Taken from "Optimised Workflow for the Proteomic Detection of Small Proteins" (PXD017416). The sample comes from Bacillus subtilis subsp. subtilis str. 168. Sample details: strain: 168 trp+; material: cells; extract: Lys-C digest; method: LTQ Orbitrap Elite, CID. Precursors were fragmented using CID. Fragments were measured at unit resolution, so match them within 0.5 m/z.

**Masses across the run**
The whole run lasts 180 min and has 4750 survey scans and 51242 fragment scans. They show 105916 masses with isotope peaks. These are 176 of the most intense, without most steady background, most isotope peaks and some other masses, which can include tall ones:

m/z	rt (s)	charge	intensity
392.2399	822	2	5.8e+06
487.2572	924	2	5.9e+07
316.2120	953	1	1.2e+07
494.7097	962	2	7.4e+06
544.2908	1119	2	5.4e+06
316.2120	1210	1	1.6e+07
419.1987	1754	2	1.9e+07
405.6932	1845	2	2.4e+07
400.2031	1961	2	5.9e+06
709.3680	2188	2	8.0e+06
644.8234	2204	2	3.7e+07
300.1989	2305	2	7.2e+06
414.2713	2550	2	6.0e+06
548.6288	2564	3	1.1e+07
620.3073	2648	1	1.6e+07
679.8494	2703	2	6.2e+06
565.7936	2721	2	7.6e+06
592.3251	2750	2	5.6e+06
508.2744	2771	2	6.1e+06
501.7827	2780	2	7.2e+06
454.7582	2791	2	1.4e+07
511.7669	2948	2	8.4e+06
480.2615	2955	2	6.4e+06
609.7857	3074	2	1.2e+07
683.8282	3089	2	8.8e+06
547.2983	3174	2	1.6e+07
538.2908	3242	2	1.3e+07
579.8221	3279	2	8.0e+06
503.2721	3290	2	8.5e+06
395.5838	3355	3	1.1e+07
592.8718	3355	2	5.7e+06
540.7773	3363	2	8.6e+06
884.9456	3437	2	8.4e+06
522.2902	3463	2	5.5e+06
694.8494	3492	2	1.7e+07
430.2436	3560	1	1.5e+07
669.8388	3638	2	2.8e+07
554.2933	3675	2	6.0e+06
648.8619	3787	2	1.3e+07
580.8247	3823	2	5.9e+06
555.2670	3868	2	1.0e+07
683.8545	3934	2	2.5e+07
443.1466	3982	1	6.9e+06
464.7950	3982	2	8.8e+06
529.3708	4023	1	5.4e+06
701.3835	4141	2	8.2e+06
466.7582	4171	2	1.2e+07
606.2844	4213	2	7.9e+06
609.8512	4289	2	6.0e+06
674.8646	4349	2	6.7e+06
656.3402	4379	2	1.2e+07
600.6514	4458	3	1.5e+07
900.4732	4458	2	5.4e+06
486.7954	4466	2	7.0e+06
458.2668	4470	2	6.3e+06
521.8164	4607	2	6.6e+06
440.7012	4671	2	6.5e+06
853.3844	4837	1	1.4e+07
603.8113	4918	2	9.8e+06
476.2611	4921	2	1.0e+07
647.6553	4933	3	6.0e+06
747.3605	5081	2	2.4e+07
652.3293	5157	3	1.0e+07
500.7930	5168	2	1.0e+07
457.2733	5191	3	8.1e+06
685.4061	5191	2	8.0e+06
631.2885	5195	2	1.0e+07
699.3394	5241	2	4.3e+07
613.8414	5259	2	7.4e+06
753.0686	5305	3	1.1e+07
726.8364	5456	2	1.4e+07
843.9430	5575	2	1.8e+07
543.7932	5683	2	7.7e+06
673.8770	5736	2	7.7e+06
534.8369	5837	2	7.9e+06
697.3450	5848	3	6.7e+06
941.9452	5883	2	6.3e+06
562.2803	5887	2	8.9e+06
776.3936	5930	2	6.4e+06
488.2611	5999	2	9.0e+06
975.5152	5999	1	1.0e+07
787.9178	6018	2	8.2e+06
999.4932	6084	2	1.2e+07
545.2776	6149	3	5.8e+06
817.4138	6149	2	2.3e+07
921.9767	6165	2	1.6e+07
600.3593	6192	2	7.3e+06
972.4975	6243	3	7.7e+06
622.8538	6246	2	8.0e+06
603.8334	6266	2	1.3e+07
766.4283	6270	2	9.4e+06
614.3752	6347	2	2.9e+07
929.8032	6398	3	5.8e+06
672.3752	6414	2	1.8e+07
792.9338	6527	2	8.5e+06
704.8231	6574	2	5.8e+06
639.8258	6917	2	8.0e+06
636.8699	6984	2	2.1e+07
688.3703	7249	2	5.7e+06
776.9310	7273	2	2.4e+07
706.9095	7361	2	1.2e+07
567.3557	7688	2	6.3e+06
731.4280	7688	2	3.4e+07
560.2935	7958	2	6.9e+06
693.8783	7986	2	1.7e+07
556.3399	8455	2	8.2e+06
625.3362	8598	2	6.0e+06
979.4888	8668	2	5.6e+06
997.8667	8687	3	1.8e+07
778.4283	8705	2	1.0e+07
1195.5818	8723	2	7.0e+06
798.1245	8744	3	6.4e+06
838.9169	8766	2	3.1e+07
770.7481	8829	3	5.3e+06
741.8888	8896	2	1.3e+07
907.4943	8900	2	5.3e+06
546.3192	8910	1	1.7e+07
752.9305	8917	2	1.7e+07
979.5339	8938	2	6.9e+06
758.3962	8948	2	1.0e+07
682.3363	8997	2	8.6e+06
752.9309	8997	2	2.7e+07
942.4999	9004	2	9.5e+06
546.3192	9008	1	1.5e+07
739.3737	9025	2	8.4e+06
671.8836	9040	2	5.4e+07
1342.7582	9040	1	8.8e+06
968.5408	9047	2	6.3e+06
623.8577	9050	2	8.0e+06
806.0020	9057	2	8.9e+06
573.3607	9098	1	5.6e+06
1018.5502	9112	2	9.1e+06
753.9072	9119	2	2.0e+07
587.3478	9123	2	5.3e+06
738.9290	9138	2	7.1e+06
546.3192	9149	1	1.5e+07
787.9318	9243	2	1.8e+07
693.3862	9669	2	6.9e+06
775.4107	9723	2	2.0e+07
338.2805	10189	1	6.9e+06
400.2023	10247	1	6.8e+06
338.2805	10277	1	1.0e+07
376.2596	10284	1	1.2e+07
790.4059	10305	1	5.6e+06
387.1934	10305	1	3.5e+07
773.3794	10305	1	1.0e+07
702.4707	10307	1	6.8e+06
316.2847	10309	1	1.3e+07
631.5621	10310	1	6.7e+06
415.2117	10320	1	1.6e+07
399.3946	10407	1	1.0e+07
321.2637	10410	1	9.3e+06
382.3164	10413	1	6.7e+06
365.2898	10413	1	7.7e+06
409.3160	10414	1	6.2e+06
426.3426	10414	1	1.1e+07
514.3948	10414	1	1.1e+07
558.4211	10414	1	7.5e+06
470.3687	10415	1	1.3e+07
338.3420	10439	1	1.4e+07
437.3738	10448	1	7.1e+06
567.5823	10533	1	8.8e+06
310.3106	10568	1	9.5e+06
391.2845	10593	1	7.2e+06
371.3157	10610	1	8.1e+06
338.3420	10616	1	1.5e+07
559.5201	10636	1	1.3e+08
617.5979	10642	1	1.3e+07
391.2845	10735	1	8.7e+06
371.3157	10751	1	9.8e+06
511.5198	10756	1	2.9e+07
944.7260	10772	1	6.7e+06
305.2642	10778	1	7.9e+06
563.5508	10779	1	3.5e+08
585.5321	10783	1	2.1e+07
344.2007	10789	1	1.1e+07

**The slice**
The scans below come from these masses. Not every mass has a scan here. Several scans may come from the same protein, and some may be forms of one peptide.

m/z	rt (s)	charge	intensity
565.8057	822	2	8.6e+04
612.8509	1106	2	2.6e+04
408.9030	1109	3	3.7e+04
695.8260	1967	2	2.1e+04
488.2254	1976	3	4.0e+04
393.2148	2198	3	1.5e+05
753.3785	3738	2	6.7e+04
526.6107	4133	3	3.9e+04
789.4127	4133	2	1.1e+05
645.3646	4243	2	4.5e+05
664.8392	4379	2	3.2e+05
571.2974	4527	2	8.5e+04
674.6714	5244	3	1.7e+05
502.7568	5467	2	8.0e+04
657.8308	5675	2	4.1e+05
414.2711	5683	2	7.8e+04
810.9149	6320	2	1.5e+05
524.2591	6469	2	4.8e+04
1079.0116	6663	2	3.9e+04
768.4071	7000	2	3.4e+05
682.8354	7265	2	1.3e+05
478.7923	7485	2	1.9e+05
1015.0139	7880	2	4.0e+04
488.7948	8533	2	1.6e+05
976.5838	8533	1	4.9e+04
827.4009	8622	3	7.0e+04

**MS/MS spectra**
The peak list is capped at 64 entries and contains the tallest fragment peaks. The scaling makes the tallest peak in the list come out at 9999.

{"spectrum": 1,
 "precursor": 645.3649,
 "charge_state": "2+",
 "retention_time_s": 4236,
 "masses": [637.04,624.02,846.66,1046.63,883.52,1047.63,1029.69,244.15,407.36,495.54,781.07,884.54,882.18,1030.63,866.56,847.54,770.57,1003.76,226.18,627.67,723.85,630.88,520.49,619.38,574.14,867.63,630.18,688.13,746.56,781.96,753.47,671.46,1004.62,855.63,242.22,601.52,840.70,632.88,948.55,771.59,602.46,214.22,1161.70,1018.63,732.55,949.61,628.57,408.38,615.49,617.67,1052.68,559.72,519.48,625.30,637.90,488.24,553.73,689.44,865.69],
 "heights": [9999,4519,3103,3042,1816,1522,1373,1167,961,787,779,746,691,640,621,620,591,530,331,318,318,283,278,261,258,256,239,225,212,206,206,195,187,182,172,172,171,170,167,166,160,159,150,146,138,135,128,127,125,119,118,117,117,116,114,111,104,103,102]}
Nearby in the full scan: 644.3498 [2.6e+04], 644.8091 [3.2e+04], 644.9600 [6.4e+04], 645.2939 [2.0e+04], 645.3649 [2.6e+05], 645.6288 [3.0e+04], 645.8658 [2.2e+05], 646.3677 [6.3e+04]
Fragment assignments: 226.18 -> y2-H2O; 244.15 -> y2; 407.36 -> y3; 408.38 -> y3 isotope; 495.54 -> y8(2+); 520.49 -> y4; 619.38 -> y5; 753.47 -> b7-NH3; 770.57 -> b7; 771.59 -> b7 isotope; 866.56 -> b8-NH3; 867.63 -> b8-NH3 isotope; 883.52 -> b8; 884.54 -> b8 isotope; 1029.69 -> b9-NH3; 1030.63 -> b9-NH3 isotope; 1046.63 -> b9; 1047.63 -> b9 isotope
Ranking:
#1 (carb)-GAETRLVIYPK [medium, 80%]
#2 another sequence or form [very low, 20%]

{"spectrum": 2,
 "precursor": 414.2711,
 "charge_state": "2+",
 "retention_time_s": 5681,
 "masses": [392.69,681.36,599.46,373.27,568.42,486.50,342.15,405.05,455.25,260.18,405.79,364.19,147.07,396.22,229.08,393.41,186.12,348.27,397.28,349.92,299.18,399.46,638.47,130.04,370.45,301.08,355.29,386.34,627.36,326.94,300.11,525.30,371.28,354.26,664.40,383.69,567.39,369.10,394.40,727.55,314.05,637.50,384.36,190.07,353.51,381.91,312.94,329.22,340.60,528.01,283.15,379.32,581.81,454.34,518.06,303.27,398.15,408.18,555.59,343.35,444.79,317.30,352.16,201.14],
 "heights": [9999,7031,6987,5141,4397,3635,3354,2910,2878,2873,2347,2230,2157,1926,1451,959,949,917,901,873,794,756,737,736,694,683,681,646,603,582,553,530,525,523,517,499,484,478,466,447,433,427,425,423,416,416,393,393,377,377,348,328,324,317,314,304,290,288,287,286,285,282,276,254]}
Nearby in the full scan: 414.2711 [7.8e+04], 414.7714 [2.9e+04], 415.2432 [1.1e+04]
Fragment assignments: 130.04 -> y1-NH3; 147.07 -> y1; 201.14 -> a2; 229.08 -> b2; 260.18 -> y2; 342.15 -> b3; 355.29 -> y3-H2O; 373.27 -> y3; 405.05 -> precursor-H2O(2+); 455.25 -> b4; 486.50 -> y4; 568.42 -> b5; 599.46 -> y5; 664.40 -> b6-NH3; 681.36 -> b6
Ranking:
#1 NNLLILK [low, 60%]
#2 NLNLILK [very low, 15%]
#3 another sequence or form [very low, 25%]

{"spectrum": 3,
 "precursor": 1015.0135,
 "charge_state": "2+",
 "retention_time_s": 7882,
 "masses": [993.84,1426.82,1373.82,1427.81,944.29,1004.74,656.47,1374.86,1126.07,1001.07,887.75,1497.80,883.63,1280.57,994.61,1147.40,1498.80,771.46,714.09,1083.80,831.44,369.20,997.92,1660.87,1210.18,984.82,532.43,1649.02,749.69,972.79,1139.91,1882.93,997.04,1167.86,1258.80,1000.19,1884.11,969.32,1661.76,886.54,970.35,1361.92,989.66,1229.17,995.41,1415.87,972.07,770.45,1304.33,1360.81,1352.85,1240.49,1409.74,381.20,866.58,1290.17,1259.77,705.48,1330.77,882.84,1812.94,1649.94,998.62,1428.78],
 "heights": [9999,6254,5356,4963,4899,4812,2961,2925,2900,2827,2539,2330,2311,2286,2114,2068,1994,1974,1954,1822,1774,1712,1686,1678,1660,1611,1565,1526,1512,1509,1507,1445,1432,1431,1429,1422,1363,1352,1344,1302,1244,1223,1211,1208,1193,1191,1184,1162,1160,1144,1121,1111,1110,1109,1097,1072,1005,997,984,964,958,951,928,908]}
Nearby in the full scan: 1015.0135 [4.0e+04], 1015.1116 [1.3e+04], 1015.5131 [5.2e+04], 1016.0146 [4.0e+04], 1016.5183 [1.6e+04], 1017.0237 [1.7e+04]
Fragment assignments: 369.20 -> b3; 381.20 -> y3; 532.43 -> b4; 656.47 -> y5; 714.09 -> y11(2+); 749.69 -> y12(2+); 771.46 -> y6; 886.54 -> y7; 887.75 -> y14(2+); 944.29 -> y15(2+); 1258.80 -> b10; 1259.77 -> b10 isotope; 1373.82 -> b11; 1374.86 -> b11 isotope; 1409.74 -> y11-NH3; 1426.82 -> y11; 1427.81 -> y11 isotope; 1497.80 -> y12; 1498.80 -> y12 isotope; 1649.02 -> b13; 1649.94 -> b13 isotope; 1660.87 -> y13; 1661.76 -> y13 isotope; 1882.93 -> b15; 1884.11 -> b15 isotope
Ranking:
#1 (carb)-VILYAPTWRDDQFYAK [fairly high, 90%]

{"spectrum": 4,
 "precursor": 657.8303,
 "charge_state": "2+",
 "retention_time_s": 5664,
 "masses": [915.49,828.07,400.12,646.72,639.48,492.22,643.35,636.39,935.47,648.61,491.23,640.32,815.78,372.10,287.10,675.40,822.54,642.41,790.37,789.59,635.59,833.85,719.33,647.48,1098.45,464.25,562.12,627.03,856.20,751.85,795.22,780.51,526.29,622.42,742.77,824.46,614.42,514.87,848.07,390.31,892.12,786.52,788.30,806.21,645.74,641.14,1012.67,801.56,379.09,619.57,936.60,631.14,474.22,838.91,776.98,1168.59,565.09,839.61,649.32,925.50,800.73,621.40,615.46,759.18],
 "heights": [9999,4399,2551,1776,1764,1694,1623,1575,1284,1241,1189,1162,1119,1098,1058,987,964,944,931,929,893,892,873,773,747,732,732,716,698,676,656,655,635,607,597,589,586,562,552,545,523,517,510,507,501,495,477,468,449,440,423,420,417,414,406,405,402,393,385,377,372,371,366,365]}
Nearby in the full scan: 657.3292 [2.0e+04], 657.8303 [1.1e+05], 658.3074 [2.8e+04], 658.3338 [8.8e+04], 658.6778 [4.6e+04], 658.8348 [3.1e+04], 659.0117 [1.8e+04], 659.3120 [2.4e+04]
Fragment assignments: 287.10 -> b3; 372.10 -> a4 or y3-H2O; 390.31 -> y3; 400.12 -> b4; 474.22 -> y4-NH3; 491.23 -> y4; 514.87 -> y9(2+); 719.33 -> y6; 824.46 -> b8; 915.49 -> y8; 925.50 -> b9; 1168.59 -> b11
Ranking:
#1 (carb)-GADIPVDITDQK [fairly high, 85%]
#2 another sequence or form [very low, 15%]

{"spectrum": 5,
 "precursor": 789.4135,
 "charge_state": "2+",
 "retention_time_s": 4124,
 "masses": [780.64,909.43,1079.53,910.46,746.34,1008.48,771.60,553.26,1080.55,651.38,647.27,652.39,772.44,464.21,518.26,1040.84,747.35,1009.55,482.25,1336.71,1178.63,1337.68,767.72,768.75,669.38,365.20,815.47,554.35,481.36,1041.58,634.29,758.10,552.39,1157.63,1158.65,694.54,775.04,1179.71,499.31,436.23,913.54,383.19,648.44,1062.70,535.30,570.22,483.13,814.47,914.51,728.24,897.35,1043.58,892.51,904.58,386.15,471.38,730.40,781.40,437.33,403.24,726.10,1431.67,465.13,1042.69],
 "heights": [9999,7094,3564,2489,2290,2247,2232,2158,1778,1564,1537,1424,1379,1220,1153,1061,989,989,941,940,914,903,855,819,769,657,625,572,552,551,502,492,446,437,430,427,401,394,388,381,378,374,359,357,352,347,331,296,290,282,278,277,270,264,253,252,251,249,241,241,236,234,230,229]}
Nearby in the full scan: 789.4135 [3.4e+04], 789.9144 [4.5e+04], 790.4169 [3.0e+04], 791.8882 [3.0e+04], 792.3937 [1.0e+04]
Fragment assignments: 383.19 -> b4-NH3; 386.15 -> y3-NH3; 403.24 -> y3; 471.38 -> a5; 481.36 -> b5-H2O; 482.25 -> b5-NH3; 483.13 -> b5-NH3 isotope; 499.31 -> b5; 518.26 -> y4; 552.39 -> b6-H2O; 553.26 -> b6-NH3; 554.35 -> b6-NH3 isotope; 570.22 -> b6; 647.27 -> y5; 648.44 -> y5 isotope; 651.38 -> b7-H2O; 669.38 -> b7; 746.34 -> y6; 747.35 -> y6 isotope; 780.64 -> precursor-H2O(2+); 814.47 -> b8-H2O; 815.47 -> b8-NH3; 909.43 -> y7; 910.46 -> y7 isotope; 913.54 -> b9-H2O; 1008.48 -> y8; 1009.55 -> y8 isotope; 1043.58 -> b10-NH3; 1079.53 -> y9; 1080.55 -> y9 isotope; 1157.63 -> b11-H2O; 1178.63 -> y10; 1179.71 -> y10 isotope; 1336.71 -> y12; 1337.68 -> y12 isotope; 1431.67 -> b13
Ranking:
#1 QIGTVAVYVEDQQK [high, 99%]

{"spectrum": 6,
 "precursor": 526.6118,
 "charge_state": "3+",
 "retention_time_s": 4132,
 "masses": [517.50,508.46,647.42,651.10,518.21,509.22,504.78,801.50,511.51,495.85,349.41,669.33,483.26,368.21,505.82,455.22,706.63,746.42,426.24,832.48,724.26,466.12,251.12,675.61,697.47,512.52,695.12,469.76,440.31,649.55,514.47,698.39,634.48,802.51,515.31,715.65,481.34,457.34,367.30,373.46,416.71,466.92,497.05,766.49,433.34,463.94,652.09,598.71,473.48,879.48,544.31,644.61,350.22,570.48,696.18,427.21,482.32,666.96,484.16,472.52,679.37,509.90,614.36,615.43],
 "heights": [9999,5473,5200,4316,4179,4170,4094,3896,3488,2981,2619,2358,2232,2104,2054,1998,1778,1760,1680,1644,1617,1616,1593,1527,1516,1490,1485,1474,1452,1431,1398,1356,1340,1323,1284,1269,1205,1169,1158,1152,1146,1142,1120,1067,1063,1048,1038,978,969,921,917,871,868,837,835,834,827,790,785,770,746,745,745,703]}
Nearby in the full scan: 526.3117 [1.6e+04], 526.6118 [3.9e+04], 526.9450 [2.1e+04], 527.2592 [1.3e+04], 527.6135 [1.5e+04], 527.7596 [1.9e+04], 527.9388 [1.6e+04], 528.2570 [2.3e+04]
Same neutral mass as scan 5, in a different charge state and at about the same time. The peaks in common include scan 5's b6, y4, y5 and y6.
Fragment assignments: 416.71 -> b8(2+); 455.22 -> y7(2+); 481.34 -> b5-H2O; 504.78 -> y8(2+); 518.21 -> y4; 570.48 -> b6; 647.42 -> y5; 669.33 -> b7 or y12(2+); 746.42 -> y6; 832.48 -> b8
Ranking:
#1 QIGTVAVYVEDQQK [fairly high, 90%]

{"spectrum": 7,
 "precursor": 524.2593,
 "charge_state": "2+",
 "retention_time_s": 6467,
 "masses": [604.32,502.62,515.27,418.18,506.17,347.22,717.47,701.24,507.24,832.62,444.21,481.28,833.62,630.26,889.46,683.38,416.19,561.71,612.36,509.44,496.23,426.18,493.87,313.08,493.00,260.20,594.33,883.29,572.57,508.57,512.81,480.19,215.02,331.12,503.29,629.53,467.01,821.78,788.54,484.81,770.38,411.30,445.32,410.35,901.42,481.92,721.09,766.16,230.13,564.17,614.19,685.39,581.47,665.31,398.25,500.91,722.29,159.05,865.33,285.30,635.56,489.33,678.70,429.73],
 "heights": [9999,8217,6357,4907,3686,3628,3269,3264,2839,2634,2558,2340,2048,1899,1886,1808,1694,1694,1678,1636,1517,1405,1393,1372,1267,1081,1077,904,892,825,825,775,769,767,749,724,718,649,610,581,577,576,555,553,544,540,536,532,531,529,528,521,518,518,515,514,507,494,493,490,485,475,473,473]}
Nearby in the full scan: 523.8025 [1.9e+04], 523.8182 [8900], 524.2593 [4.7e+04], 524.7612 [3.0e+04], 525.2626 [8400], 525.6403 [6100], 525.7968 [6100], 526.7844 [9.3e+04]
Fragment assignments: 260.20 -> y2; 313.08 -> b3-H2O; 331.12 -> b3; 347.22 -> y3; 416.19 -> a4; 418.18 -> y4; 426.18 -> b4-H2O; 444.21 -> b4; 515.27 -> precursor-H2O(2+); 604.32 -> y5; 630.26 -> b5; 701.24 -> b6; 717.47 -> y6; 770.38 -> b7-H2O; 883.29 -> b8-H2O; 889.46 -> y8; 901.42 -> b8
Ranking:
#1 (carb)-DGDLWASIK [medium, 80%]
#2 another sequence or form [very low, 20%]

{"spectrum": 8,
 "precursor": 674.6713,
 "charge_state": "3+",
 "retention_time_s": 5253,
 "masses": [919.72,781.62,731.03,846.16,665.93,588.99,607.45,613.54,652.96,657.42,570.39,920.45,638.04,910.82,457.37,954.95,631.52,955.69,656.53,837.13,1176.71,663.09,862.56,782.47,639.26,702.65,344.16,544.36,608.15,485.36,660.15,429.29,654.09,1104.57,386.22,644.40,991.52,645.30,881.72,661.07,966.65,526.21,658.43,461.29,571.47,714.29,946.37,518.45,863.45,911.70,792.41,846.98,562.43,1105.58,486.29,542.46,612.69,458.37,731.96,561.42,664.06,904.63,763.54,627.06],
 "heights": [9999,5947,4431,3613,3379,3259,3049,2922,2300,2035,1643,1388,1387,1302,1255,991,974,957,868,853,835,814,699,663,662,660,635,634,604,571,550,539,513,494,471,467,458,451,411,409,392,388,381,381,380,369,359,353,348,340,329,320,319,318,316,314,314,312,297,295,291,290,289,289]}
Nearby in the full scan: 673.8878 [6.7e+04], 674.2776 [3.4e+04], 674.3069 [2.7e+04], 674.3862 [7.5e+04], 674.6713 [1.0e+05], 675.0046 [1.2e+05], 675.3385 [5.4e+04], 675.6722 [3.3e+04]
Fragment assignments: 461.29 -> b4; 544.36 -> b5-H2O; 562.43 -> b5; 588.99 -> y9(2+); 613.54 -> y15(3+); 638.04 -> y10(2+); 663.09 -> b12(2+); 731.03 -> y12(2+); 781.62 -> y13(2+); 837.13 -> y14-H2O(2+); 846.16 -> y14(2+); 910.82 -> y15-H2O(2+) or y15-NH3(2+); 919.72 -> y15(2+); 954.95 -> y16(2+)
Ranking:
#1 IAFETGEPQSTYFTFRK [high, 99%]

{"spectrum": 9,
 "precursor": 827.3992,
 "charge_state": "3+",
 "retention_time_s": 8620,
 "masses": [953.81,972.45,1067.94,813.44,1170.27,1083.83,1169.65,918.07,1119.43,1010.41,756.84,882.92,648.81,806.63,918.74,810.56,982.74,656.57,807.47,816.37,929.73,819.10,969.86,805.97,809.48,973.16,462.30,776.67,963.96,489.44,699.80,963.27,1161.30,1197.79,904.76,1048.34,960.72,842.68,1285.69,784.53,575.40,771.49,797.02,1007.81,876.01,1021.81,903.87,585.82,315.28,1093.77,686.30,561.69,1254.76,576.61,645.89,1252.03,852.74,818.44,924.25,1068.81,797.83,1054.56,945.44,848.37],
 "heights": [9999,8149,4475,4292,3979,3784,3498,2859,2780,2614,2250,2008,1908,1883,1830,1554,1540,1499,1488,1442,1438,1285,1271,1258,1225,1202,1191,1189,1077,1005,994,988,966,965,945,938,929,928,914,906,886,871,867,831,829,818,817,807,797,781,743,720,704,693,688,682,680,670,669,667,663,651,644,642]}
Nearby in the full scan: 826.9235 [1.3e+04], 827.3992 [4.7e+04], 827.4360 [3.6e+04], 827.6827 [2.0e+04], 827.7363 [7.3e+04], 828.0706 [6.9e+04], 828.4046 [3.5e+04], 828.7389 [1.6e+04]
Fragment assignments: 315.28 -> y3; 462.30 -> b4; 575.40 -> b5; 656.57 -> y6; 756.84 -> y14(2+); 776.67 -> b15(2+); 842.68 -> y7; 882.92 -> y16(2+); 918.07 -> y17(2+); 929.73 -> y8; 953.81 -> y18(2+); 960.72 -> b18-H2O(2+); 969.86 -> b18(2+); 982.74 -> y9-H2O; 1010.41 -> y19(2+); 1067.94 -> y20(2+); 1083.83 -> b20(2+); 1119.43 -> b21(2+); 1169.65 -> y22(2+); 1197.79 -> b11; 1254.76 -> b12
Ranking:
#1 (carb)-VGFDIAADHPMGPEASWLEVAPK [medium, 80%]
#2 another sequence or form [very low, 20%]

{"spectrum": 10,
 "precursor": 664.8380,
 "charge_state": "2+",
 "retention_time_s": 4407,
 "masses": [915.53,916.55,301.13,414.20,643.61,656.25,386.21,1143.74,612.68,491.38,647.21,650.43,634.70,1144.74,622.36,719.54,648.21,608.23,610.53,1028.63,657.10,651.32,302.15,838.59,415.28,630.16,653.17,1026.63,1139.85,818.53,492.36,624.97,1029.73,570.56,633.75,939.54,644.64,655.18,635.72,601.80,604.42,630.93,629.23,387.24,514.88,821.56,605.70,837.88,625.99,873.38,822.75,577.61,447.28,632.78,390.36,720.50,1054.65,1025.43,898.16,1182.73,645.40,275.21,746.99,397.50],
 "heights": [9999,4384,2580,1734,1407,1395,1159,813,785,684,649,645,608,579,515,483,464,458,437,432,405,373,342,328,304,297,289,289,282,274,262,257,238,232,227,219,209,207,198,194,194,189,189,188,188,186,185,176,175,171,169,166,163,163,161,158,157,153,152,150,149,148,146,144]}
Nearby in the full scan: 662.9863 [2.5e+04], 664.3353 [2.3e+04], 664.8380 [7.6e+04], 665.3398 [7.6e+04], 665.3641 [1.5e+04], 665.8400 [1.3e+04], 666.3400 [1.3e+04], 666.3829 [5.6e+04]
Against scan 4, this peptide measures about 14.02 Da heavier. The peaks in common include that scan's y4, y6 and y8. Shifted by that mass: scan 4's b3 to 301.13, b4 to 414.20, b8 to 838.59, b9 to 939.54.
Fragment assignments: 301.13 -> b3; 386.21 -> a4; 414.20 -> b4; 415.28 -> b4 isotope; 491.38 -> y4; 492.36 -> y4 isotope; 608.23 -> y11(2+); 610.53 -> b6; 656.25 -> precursor-H2O(2+); 719.54 -> y6; 720.50 -> y6 isotope; 818.53 -> y7; 838.59 -> b8; 915.53 -> y8; 916.55 -> y8 isotope; 939.54 -> b9; 1026.63 -> a10; 1028.63 -> y9; 1029.73 -> y9 isotope; 1143.74 -> y10; 1144.74 -> y10 isotope
Ranking:
#1 (cam)-GADIPVDITDQK [fairly high, 85%]
#2 another sequence or form [very low, 15%]

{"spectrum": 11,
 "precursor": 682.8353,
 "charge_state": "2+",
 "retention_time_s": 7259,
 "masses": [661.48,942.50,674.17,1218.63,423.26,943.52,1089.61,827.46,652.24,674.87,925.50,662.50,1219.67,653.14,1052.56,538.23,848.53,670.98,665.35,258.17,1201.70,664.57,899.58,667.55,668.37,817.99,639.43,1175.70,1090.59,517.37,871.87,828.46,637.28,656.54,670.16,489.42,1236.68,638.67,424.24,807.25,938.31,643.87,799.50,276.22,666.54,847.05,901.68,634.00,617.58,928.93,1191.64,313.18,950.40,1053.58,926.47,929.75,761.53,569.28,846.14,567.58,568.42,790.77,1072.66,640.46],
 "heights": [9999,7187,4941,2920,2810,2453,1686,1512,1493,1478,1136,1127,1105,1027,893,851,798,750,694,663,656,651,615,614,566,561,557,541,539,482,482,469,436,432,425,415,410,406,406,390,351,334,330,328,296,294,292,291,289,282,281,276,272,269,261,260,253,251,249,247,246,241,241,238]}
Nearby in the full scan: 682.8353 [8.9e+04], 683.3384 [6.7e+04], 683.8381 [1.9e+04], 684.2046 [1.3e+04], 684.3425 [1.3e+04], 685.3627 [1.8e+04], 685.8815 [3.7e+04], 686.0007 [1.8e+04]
Fragment assignments: 258.17 -> y2-H2O; 276.22 -> y2; 313.18 -> b2; 423.26 -> y3; 424.24 -> y3 isotope; 517.37 -> b4; 538.23 -> y4; 674.17 -> precursor-H2O(2+); 799.50 -> a6; 827.46 -> b6; 828.46 -> b6 isotope; 848.53 -> y6; 925.50 -> b7-NH3; 926.47 -> b7-NH3 isotope; 942.50 -> b7; 943.52 -> b7 isotope; 1052.56 -> y8; 1053.58 -> y8 isotope; 1089.61 -> b8; 1090.59 -> b8 isotope; 1191.64 -> y9-NH3; 1218.63 -> b9; 1219.67 -> b9 isotope
Ranking:
#1 (carb)-LRGFYFDFEK [fairly high, 85%]
#2 another sequence or form [very low, 15%]

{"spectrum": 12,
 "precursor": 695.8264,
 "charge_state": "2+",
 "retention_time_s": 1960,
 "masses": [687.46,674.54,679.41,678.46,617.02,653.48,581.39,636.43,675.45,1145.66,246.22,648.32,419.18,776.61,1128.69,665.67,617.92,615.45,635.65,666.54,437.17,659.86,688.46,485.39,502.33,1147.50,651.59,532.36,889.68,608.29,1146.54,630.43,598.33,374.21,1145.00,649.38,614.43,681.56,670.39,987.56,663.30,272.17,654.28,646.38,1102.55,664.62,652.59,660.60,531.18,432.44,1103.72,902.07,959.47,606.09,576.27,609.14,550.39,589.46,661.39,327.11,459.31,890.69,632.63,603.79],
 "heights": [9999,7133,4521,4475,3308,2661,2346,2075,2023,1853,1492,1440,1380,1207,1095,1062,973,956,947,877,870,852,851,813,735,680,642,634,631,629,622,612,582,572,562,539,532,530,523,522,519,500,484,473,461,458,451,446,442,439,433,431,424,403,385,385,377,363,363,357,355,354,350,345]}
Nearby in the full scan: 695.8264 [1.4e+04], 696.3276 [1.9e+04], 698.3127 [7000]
Fragment assignments: 246.22 -> y2; 432.44 -> y4; 485.39 -> b4-NH3; 502.33 -> b4; 598.33 -> b5-NH3; 615.45 -> b5; 617.02 -> y11(2+); 630.43 -> y6-H2O; 776.61 -> y7; 889.68 -> y8; 890.69 -> y8 isotope; 959.47 -> b8; 987.56 -> y9-NH3; 1128.69 -> b10-NH3; 1145.66 -> b10; 1146.54 -> b10 isotope
Ranking:
#1 (carb)-DNNDIKSEADVK [low, 50%]
#2 another sequence or form [low, 50%]

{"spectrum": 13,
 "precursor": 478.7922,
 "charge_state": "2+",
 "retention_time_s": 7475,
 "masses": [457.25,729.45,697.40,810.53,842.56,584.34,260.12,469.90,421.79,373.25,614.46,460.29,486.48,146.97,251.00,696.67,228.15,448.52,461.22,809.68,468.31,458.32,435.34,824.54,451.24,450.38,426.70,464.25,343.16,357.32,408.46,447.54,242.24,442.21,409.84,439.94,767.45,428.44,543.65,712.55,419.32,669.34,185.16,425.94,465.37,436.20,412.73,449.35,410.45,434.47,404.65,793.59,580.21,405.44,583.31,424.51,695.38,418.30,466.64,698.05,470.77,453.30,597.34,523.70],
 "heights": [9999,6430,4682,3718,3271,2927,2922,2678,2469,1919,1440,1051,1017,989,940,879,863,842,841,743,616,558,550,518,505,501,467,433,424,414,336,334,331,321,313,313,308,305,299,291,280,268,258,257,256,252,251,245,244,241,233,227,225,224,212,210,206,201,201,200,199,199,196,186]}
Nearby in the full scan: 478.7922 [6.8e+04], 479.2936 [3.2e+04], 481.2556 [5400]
Fragment assignments: 146.97 -> y1; 228.15 -> b2; 242.24 -> y2-H2O; 260.12 -> y2; 343.16 -> b3; 373.25 -> y3; 421.79 -> y7(2+); 453.30 -> b4-H2O; 469.90 -> precursor-H2O(2+); 486.48 -> y4; 584.34 -> b5; 614.46 -> y5; 697.40 -> b6; 729.45 -> y6; 810.53 -> b7; 824.54 -> y7-H2O; 842.56 -> y7
Ranking:
#1 (carb)-ALDQLILK [fairly high, 90%]

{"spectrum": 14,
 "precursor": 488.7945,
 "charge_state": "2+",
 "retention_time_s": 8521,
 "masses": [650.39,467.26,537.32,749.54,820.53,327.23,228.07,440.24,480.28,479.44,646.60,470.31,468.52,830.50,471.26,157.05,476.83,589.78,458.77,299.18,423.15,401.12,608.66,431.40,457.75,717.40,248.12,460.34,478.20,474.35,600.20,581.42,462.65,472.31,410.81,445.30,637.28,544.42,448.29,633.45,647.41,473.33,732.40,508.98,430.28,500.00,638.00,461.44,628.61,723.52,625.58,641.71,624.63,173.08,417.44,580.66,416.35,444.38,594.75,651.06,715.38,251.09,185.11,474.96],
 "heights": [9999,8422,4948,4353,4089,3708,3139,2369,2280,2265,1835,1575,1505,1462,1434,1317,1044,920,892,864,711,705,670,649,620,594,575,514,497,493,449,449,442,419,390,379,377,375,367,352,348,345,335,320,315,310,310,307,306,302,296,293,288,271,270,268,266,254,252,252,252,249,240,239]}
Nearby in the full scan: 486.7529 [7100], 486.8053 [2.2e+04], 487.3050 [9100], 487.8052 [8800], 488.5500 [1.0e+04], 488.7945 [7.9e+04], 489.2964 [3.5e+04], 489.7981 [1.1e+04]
Fragment assignments: 157.05 -> b1; 228.07 -> b2; 299.18 -> a3; 327.23 -> b3; 440.24 -> b4; 537.32 -> y4; 633.45 -> y5-NH3; 650.39 -> y5; 717.40 -> b6; 732.40 -> y6-NH3; 749.54 -> y6; 820.53 -> y7; 830.50 -> b7
Ranking:
#1 (carb)-LAVLNYLK [fairly high, 90%]

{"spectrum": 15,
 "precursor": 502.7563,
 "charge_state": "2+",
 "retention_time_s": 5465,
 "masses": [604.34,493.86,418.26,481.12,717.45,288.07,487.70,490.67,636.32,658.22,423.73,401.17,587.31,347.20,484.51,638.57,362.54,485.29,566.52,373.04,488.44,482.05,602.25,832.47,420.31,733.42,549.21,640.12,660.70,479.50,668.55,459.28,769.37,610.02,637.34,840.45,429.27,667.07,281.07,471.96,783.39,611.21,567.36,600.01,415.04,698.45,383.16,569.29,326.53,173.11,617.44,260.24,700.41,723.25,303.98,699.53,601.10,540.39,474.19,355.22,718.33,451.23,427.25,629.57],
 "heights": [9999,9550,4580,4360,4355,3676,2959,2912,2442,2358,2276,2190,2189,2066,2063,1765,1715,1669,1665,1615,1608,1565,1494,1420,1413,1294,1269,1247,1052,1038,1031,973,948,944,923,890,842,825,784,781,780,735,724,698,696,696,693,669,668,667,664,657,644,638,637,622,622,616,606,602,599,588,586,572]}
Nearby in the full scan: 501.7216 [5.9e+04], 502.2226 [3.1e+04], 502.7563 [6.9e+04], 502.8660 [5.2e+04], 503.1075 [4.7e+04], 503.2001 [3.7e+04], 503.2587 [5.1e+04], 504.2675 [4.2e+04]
Fragment assignments: 173.11 -> b2; 260.24 -> y2; 288.07 -> b3; 347.20 -> y3; 383.16 -> b4-H2O; 401.17 -> b4; 418.26 -> y4; 493.86 -> precursor-H2O(2+); 569.29 -> b5-H2O; 587.31 -> b5 or y5-NH3; 604.34 -> y5; 658.22 -> b6; 700.41 -> y6-NH3; 717.45 -> y6; 718.33 -> y6 isotope; 832.47 -> y7; 840.45 -> b8-H2O
Ranking:
#1 DGDLWASIK [high, 99%]

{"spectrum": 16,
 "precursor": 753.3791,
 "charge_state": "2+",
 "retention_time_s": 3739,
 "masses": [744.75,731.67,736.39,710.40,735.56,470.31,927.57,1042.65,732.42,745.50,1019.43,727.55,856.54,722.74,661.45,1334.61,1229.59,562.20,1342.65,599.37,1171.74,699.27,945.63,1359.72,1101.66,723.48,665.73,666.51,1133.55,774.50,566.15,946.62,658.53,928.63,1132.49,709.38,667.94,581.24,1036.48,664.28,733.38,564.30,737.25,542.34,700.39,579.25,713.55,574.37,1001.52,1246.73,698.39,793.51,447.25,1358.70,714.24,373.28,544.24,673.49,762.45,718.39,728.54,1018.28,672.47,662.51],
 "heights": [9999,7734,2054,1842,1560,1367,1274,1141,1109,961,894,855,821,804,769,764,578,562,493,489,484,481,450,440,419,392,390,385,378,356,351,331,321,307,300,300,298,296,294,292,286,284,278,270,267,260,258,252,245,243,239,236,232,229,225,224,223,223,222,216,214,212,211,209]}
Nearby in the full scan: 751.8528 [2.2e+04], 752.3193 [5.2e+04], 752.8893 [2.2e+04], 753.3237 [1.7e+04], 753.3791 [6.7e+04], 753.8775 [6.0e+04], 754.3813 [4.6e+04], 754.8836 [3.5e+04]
Fragment assignments: 373.28 -> y3; 447.25 -> b3-NH3; 470.31 -> y4; 562.20 -> b4-NH3; 579.25 -> b4; 599.37 -> y5; 709.38 -> y6-H2O; 710.40 -> y6-NH3; 727.55 -> y6; 728.54 -> y6 isotope; 744.75 -> precursor-H2O(2+); 762.45 -> b6-NH3; 856.54 -> y7; 927.57 -> y8; 928.63 -> y8 isotope; 1019.43 -> b8-NH3; 1036.48 -> b8; 1042.65 -> y9; 1133.55 -> b9; 1171.74 -> y10; 1229.59 -> b10-NH3; 1246.73 -> b10; 1334.61 -> y11; 1342.65 -> b11-NH3; 1359.72 -> b11
Ranking:
#1 (carb)-KYEDAEQEPLLK [fairly high, 85%]
#2 another sequence or form [very low, 15%]

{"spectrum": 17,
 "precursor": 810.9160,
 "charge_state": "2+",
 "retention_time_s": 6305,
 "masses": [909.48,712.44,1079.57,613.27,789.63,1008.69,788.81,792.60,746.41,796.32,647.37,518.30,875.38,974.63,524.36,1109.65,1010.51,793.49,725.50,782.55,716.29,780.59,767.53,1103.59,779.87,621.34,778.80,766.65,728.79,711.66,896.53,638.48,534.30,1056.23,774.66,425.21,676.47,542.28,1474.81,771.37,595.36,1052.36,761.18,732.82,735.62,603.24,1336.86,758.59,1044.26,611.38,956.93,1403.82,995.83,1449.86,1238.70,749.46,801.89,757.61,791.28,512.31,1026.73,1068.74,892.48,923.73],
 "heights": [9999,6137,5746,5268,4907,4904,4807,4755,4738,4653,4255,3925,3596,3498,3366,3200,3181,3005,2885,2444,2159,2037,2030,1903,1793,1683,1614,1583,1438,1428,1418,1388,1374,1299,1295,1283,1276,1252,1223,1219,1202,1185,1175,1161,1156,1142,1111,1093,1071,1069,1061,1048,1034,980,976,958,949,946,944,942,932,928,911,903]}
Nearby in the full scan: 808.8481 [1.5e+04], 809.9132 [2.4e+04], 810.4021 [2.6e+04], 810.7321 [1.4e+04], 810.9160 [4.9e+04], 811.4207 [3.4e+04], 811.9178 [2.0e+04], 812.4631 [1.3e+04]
Relative to scan 6, this peptide measures about 43.00 Da heavier. Shared peaks include that scan's y4, y5 and y6. Moved by the same mass: that scan's b6 to 613.27, b8 to 875.38.
Fragment assignments: 425.21 -> b4-H2O; 518.30 -> y4; 524.36 -> b5-H2O; 542.28 -> b5; 595.36 -> b6-H2O; 613.27 -> b6; 647.37 -> y5; 712.44 -> b7; 725.50 -> y13(2+); 746.41 -> y6; 801.89 -> precursor-H2O(2+); 875.38 -> b8; 892.48 -> y7-NH3; 909.48 -> y7; 974.63 -> b9; 1008.69 -> y8; 1079.57 -> y9; 1103.59 -> b10; 1449.86 -> y13; 1474.81 -> b13
Ranking:
#1 (carb)-QIGTVAVYVEDQQK [fairly high, 90%]

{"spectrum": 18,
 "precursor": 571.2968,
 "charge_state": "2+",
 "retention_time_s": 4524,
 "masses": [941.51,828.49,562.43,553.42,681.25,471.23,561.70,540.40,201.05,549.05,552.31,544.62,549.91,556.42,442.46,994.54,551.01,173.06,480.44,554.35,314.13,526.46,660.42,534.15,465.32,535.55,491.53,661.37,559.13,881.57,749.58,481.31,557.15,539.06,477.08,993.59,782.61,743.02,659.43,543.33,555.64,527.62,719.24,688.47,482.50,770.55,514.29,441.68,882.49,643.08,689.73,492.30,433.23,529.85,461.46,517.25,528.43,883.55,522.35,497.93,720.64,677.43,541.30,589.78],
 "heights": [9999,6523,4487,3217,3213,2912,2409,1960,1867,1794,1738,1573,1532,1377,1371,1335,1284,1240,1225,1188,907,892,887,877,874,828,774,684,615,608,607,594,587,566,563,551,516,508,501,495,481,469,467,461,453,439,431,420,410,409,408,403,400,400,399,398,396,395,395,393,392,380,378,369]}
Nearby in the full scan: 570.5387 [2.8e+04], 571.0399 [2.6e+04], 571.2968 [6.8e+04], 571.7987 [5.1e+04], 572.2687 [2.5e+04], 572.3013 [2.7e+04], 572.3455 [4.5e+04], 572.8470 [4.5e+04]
Fragment assignments: 173.06 -> a2; 201.05 -> b2; 314.13 -> b3; 433.23 -> a4; 461.46 -> b4; 465.32 -> y4; 471.23 -> y8(2+); 552.31 -> y5; 562.43 -> precursor-H2O(2+); 659.43 -> b6-H2O; 677.43 -> b6; 681.25 -> y6; 828.49 -> y7; 941.51 -> y8
Ranking:
#1 TVIFESFNGK [high, 99%]

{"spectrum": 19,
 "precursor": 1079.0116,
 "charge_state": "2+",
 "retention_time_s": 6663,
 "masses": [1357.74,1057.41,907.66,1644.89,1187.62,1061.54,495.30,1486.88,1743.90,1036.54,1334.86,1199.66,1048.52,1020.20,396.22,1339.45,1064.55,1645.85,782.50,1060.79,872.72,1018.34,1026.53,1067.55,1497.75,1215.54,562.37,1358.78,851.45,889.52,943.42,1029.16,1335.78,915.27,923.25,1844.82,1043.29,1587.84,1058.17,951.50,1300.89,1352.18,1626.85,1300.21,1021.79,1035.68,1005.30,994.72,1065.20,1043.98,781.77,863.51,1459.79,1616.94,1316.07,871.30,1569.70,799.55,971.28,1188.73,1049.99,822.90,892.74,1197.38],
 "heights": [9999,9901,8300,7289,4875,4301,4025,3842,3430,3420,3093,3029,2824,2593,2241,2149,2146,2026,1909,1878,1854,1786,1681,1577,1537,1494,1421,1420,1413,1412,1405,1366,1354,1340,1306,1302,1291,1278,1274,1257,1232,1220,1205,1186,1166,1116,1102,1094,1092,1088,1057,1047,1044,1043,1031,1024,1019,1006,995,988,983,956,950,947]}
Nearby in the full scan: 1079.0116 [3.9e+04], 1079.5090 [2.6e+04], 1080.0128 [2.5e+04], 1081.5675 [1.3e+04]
Fragment assignments: 396.22 -> b4-H2O; 495.30 -> b5-H2O; 562.37 -> y4; 782.50 -> b8-H2O; 822.90 -> y14(2+); 872.72 -> y15(2+); 889.52 -> y7-H2O; 907.66 -> y7; 923.25 -> y16(2+); 1029.16 -> y18(2+); 1036.54 -> y8; 1199.66 -> y9; 1300.89 -> y10; 1357.74 -> y11; 1358.78 -> y11 isotope; 1486.88 -> y12; 1587.84 -> y13; 1626.85 -> y14-H2O; 1644.89 -> y14; 1645.85 -> y14 isotope; 1743.90 -> y15; 1844.82 -> y16
Ranking:
#1 (carb)-GVLTVGTEGTYEPFTYHDK [medium, 80%]
#2 another sequence or form [very low, 20%]

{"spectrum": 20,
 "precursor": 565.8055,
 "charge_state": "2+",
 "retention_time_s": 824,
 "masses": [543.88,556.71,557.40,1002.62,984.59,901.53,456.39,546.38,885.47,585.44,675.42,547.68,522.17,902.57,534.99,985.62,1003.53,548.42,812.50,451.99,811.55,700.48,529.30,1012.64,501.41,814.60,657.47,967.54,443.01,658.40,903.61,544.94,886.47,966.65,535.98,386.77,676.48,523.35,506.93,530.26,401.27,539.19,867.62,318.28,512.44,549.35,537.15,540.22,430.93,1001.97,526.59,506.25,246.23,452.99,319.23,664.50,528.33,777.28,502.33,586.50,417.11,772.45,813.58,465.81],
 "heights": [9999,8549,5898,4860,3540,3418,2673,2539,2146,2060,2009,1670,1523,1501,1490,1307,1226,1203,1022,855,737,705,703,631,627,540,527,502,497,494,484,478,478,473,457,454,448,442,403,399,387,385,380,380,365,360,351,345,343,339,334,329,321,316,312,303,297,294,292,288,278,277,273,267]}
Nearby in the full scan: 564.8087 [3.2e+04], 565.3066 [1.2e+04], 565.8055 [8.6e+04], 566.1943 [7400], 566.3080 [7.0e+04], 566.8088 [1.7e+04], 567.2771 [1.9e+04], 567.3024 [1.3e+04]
Fragment assignments: 246.23 -> y2; 456.39 -> y4; 528.33 -> b5-H2O; 529.30 -> b5-NH3; 546.38 -> b5; 556.71 -> precursor-H2O(2+); 585.44 -> y5; 586.50 -> y5 isotope; 675.42 -> b6; 676.48 -> b6 isotope; 700.48 -> y6; 772.45 -> b7; 814.60 -> y7; 885.47 -> b8; 886.47 -> b8 isotope; 901.53 -> y8; 902.57 -> y8 isotope; 966.65 -> b9-H2O; 967.54 -> b9-NH3; 984.59 -> b9; 985.62 -> b9 isotope; 1002.62 -> y9; 1003.53 -> y9 isotope
Ranking:
#1 KTSNDEPLVK [high, 99%]

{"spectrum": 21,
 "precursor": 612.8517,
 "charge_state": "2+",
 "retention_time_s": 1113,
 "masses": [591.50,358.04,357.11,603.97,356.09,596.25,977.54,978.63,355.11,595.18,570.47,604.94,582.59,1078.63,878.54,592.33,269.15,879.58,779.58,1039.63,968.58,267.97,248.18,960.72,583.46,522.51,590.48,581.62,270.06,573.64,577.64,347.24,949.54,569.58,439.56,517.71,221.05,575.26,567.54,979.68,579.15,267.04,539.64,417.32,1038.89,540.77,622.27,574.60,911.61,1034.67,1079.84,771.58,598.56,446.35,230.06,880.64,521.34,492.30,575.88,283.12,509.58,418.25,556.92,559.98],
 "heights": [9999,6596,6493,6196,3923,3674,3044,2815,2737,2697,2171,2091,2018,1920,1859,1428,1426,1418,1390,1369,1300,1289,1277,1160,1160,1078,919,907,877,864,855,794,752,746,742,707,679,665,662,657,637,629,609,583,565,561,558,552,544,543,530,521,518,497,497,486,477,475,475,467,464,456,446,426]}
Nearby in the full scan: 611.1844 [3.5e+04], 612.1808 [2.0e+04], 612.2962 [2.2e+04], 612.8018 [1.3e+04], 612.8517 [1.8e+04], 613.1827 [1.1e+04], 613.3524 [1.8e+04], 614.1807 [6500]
Fragment assignments: 248.18 -> y2; 347.24 -> y3; 446.35 -> y4; 522.51 -> y10-H2O(2+); 603.97 -> precursor-H2O(2+); 779.58 -> b7; 878.54 -> b8; 960.72 -> y9; 977.54 -> b9; 1078.63 -> b10
Ranking:
#1 YTTSRAVVVTK [fairly high, 95%]

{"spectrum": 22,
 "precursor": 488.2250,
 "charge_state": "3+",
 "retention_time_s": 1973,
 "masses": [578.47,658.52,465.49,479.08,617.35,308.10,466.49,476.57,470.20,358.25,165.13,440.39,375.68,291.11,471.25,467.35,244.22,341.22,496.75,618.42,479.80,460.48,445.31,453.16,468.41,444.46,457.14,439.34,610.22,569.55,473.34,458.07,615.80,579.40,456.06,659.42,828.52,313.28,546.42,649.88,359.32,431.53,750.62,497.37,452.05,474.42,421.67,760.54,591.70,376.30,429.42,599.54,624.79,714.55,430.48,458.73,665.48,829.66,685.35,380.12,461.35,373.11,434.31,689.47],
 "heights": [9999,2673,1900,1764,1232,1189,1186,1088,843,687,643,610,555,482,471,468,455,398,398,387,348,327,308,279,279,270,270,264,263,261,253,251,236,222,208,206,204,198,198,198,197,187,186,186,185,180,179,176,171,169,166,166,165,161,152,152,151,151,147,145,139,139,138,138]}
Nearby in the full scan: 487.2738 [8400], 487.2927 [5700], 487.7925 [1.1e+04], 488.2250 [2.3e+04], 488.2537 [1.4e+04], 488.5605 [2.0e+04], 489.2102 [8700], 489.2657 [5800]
Fragment assignments: 308.10 -> b2; 375.68 -> y7(2+); 440.39 -> y8(2+); 453.16 -> b3-H2O; 496.75 -> y9(2+); 578.47 -> y10(2+); 658.52 -> y11(2+)
Ranking:
#1 FC(cam)YLESGRSSEK [fairly high, 90%]

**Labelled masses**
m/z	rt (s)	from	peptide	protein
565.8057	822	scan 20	KTSNDEPLVK	pyrR
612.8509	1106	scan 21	YTTSRAVVVTK	tcyA
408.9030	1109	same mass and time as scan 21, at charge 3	YTTSRAVVVTK	tcyA
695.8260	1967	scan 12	(carb)-DNNDIKSEADVK (only a guess)	tcyA, if the peptide is right
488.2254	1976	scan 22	FC(cam)YLESGRSSEK	tagF
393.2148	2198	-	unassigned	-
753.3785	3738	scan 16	(carb)-KYEDAEQEPLLK	tagF
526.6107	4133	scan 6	QIGTVAVYVEDQQK	yetH
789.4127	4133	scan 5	QIGTVAVYVEDQQK	yetH
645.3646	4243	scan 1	(carb)-GAETRLVIYPK (uncertain)	yetH, if the peptide is right
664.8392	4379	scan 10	(cam)-GADIPVDITDQK	pyrR
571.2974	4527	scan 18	TVIFESFNGK	tagF
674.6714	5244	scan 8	IAFETGEPQSTYFTFRK	tcyA
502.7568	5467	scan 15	DGDLWASIK	tcyA
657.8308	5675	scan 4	(carb)-GADIPVDITDQK	pyrR
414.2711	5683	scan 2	NNLLILK (uncertain)	-
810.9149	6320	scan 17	(carb)-QIGTVAVYVEDQQK	yetH
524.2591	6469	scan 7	(carb)-DGDLWASIK (uncertain)	tcyA, if the peptide is right
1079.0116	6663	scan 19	(carb)-GVLTVGTEGTYEPFTYHDK (uncertain)	tcyA, if the peptide is right
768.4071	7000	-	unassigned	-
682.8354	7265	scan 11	(carb)-LRGFYFDFEK	tagF
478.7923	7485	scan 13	(carb)-ALDQLILK	purT
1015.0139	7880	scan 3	(carb)-VILYAPTWRDDQFYAK	tagF
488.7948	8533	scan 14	(carb)-LAVLNYLK	tcyA
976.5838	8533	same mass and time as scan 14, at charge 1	(carb)-LAVLNYLK	tcyA
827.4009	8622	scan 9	(carb)-VGFDIAADHPMGPEASWLEVAPK (uncertain)	yetH, if the peptide is right

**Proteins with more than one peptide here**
- Scans 3, 11, 16, 18 and 22: 5 peptides of Teichoic acid poly(glycerol phosphate) polymerase (tagF, P13485). These scans cover residues 117-128, 383-392, 568-583, 679-688 and 726-737 of its 746 residues.
- Scans 4, 10 and 20: 2 peptides of Bifunctional protein PyrR (pyrR, P39765). These scans cover residues 79-100 of its 181 residues.
- Scans 8, 14, 15 and 21: 4 peptides of L-cystine-binding protein TcyA (tcyA, P42199). These scans cover residues 34-42, 128-138, 200-207 and 216-232 of its 268 residues. Scans 7, 12 and 19 may belong here too.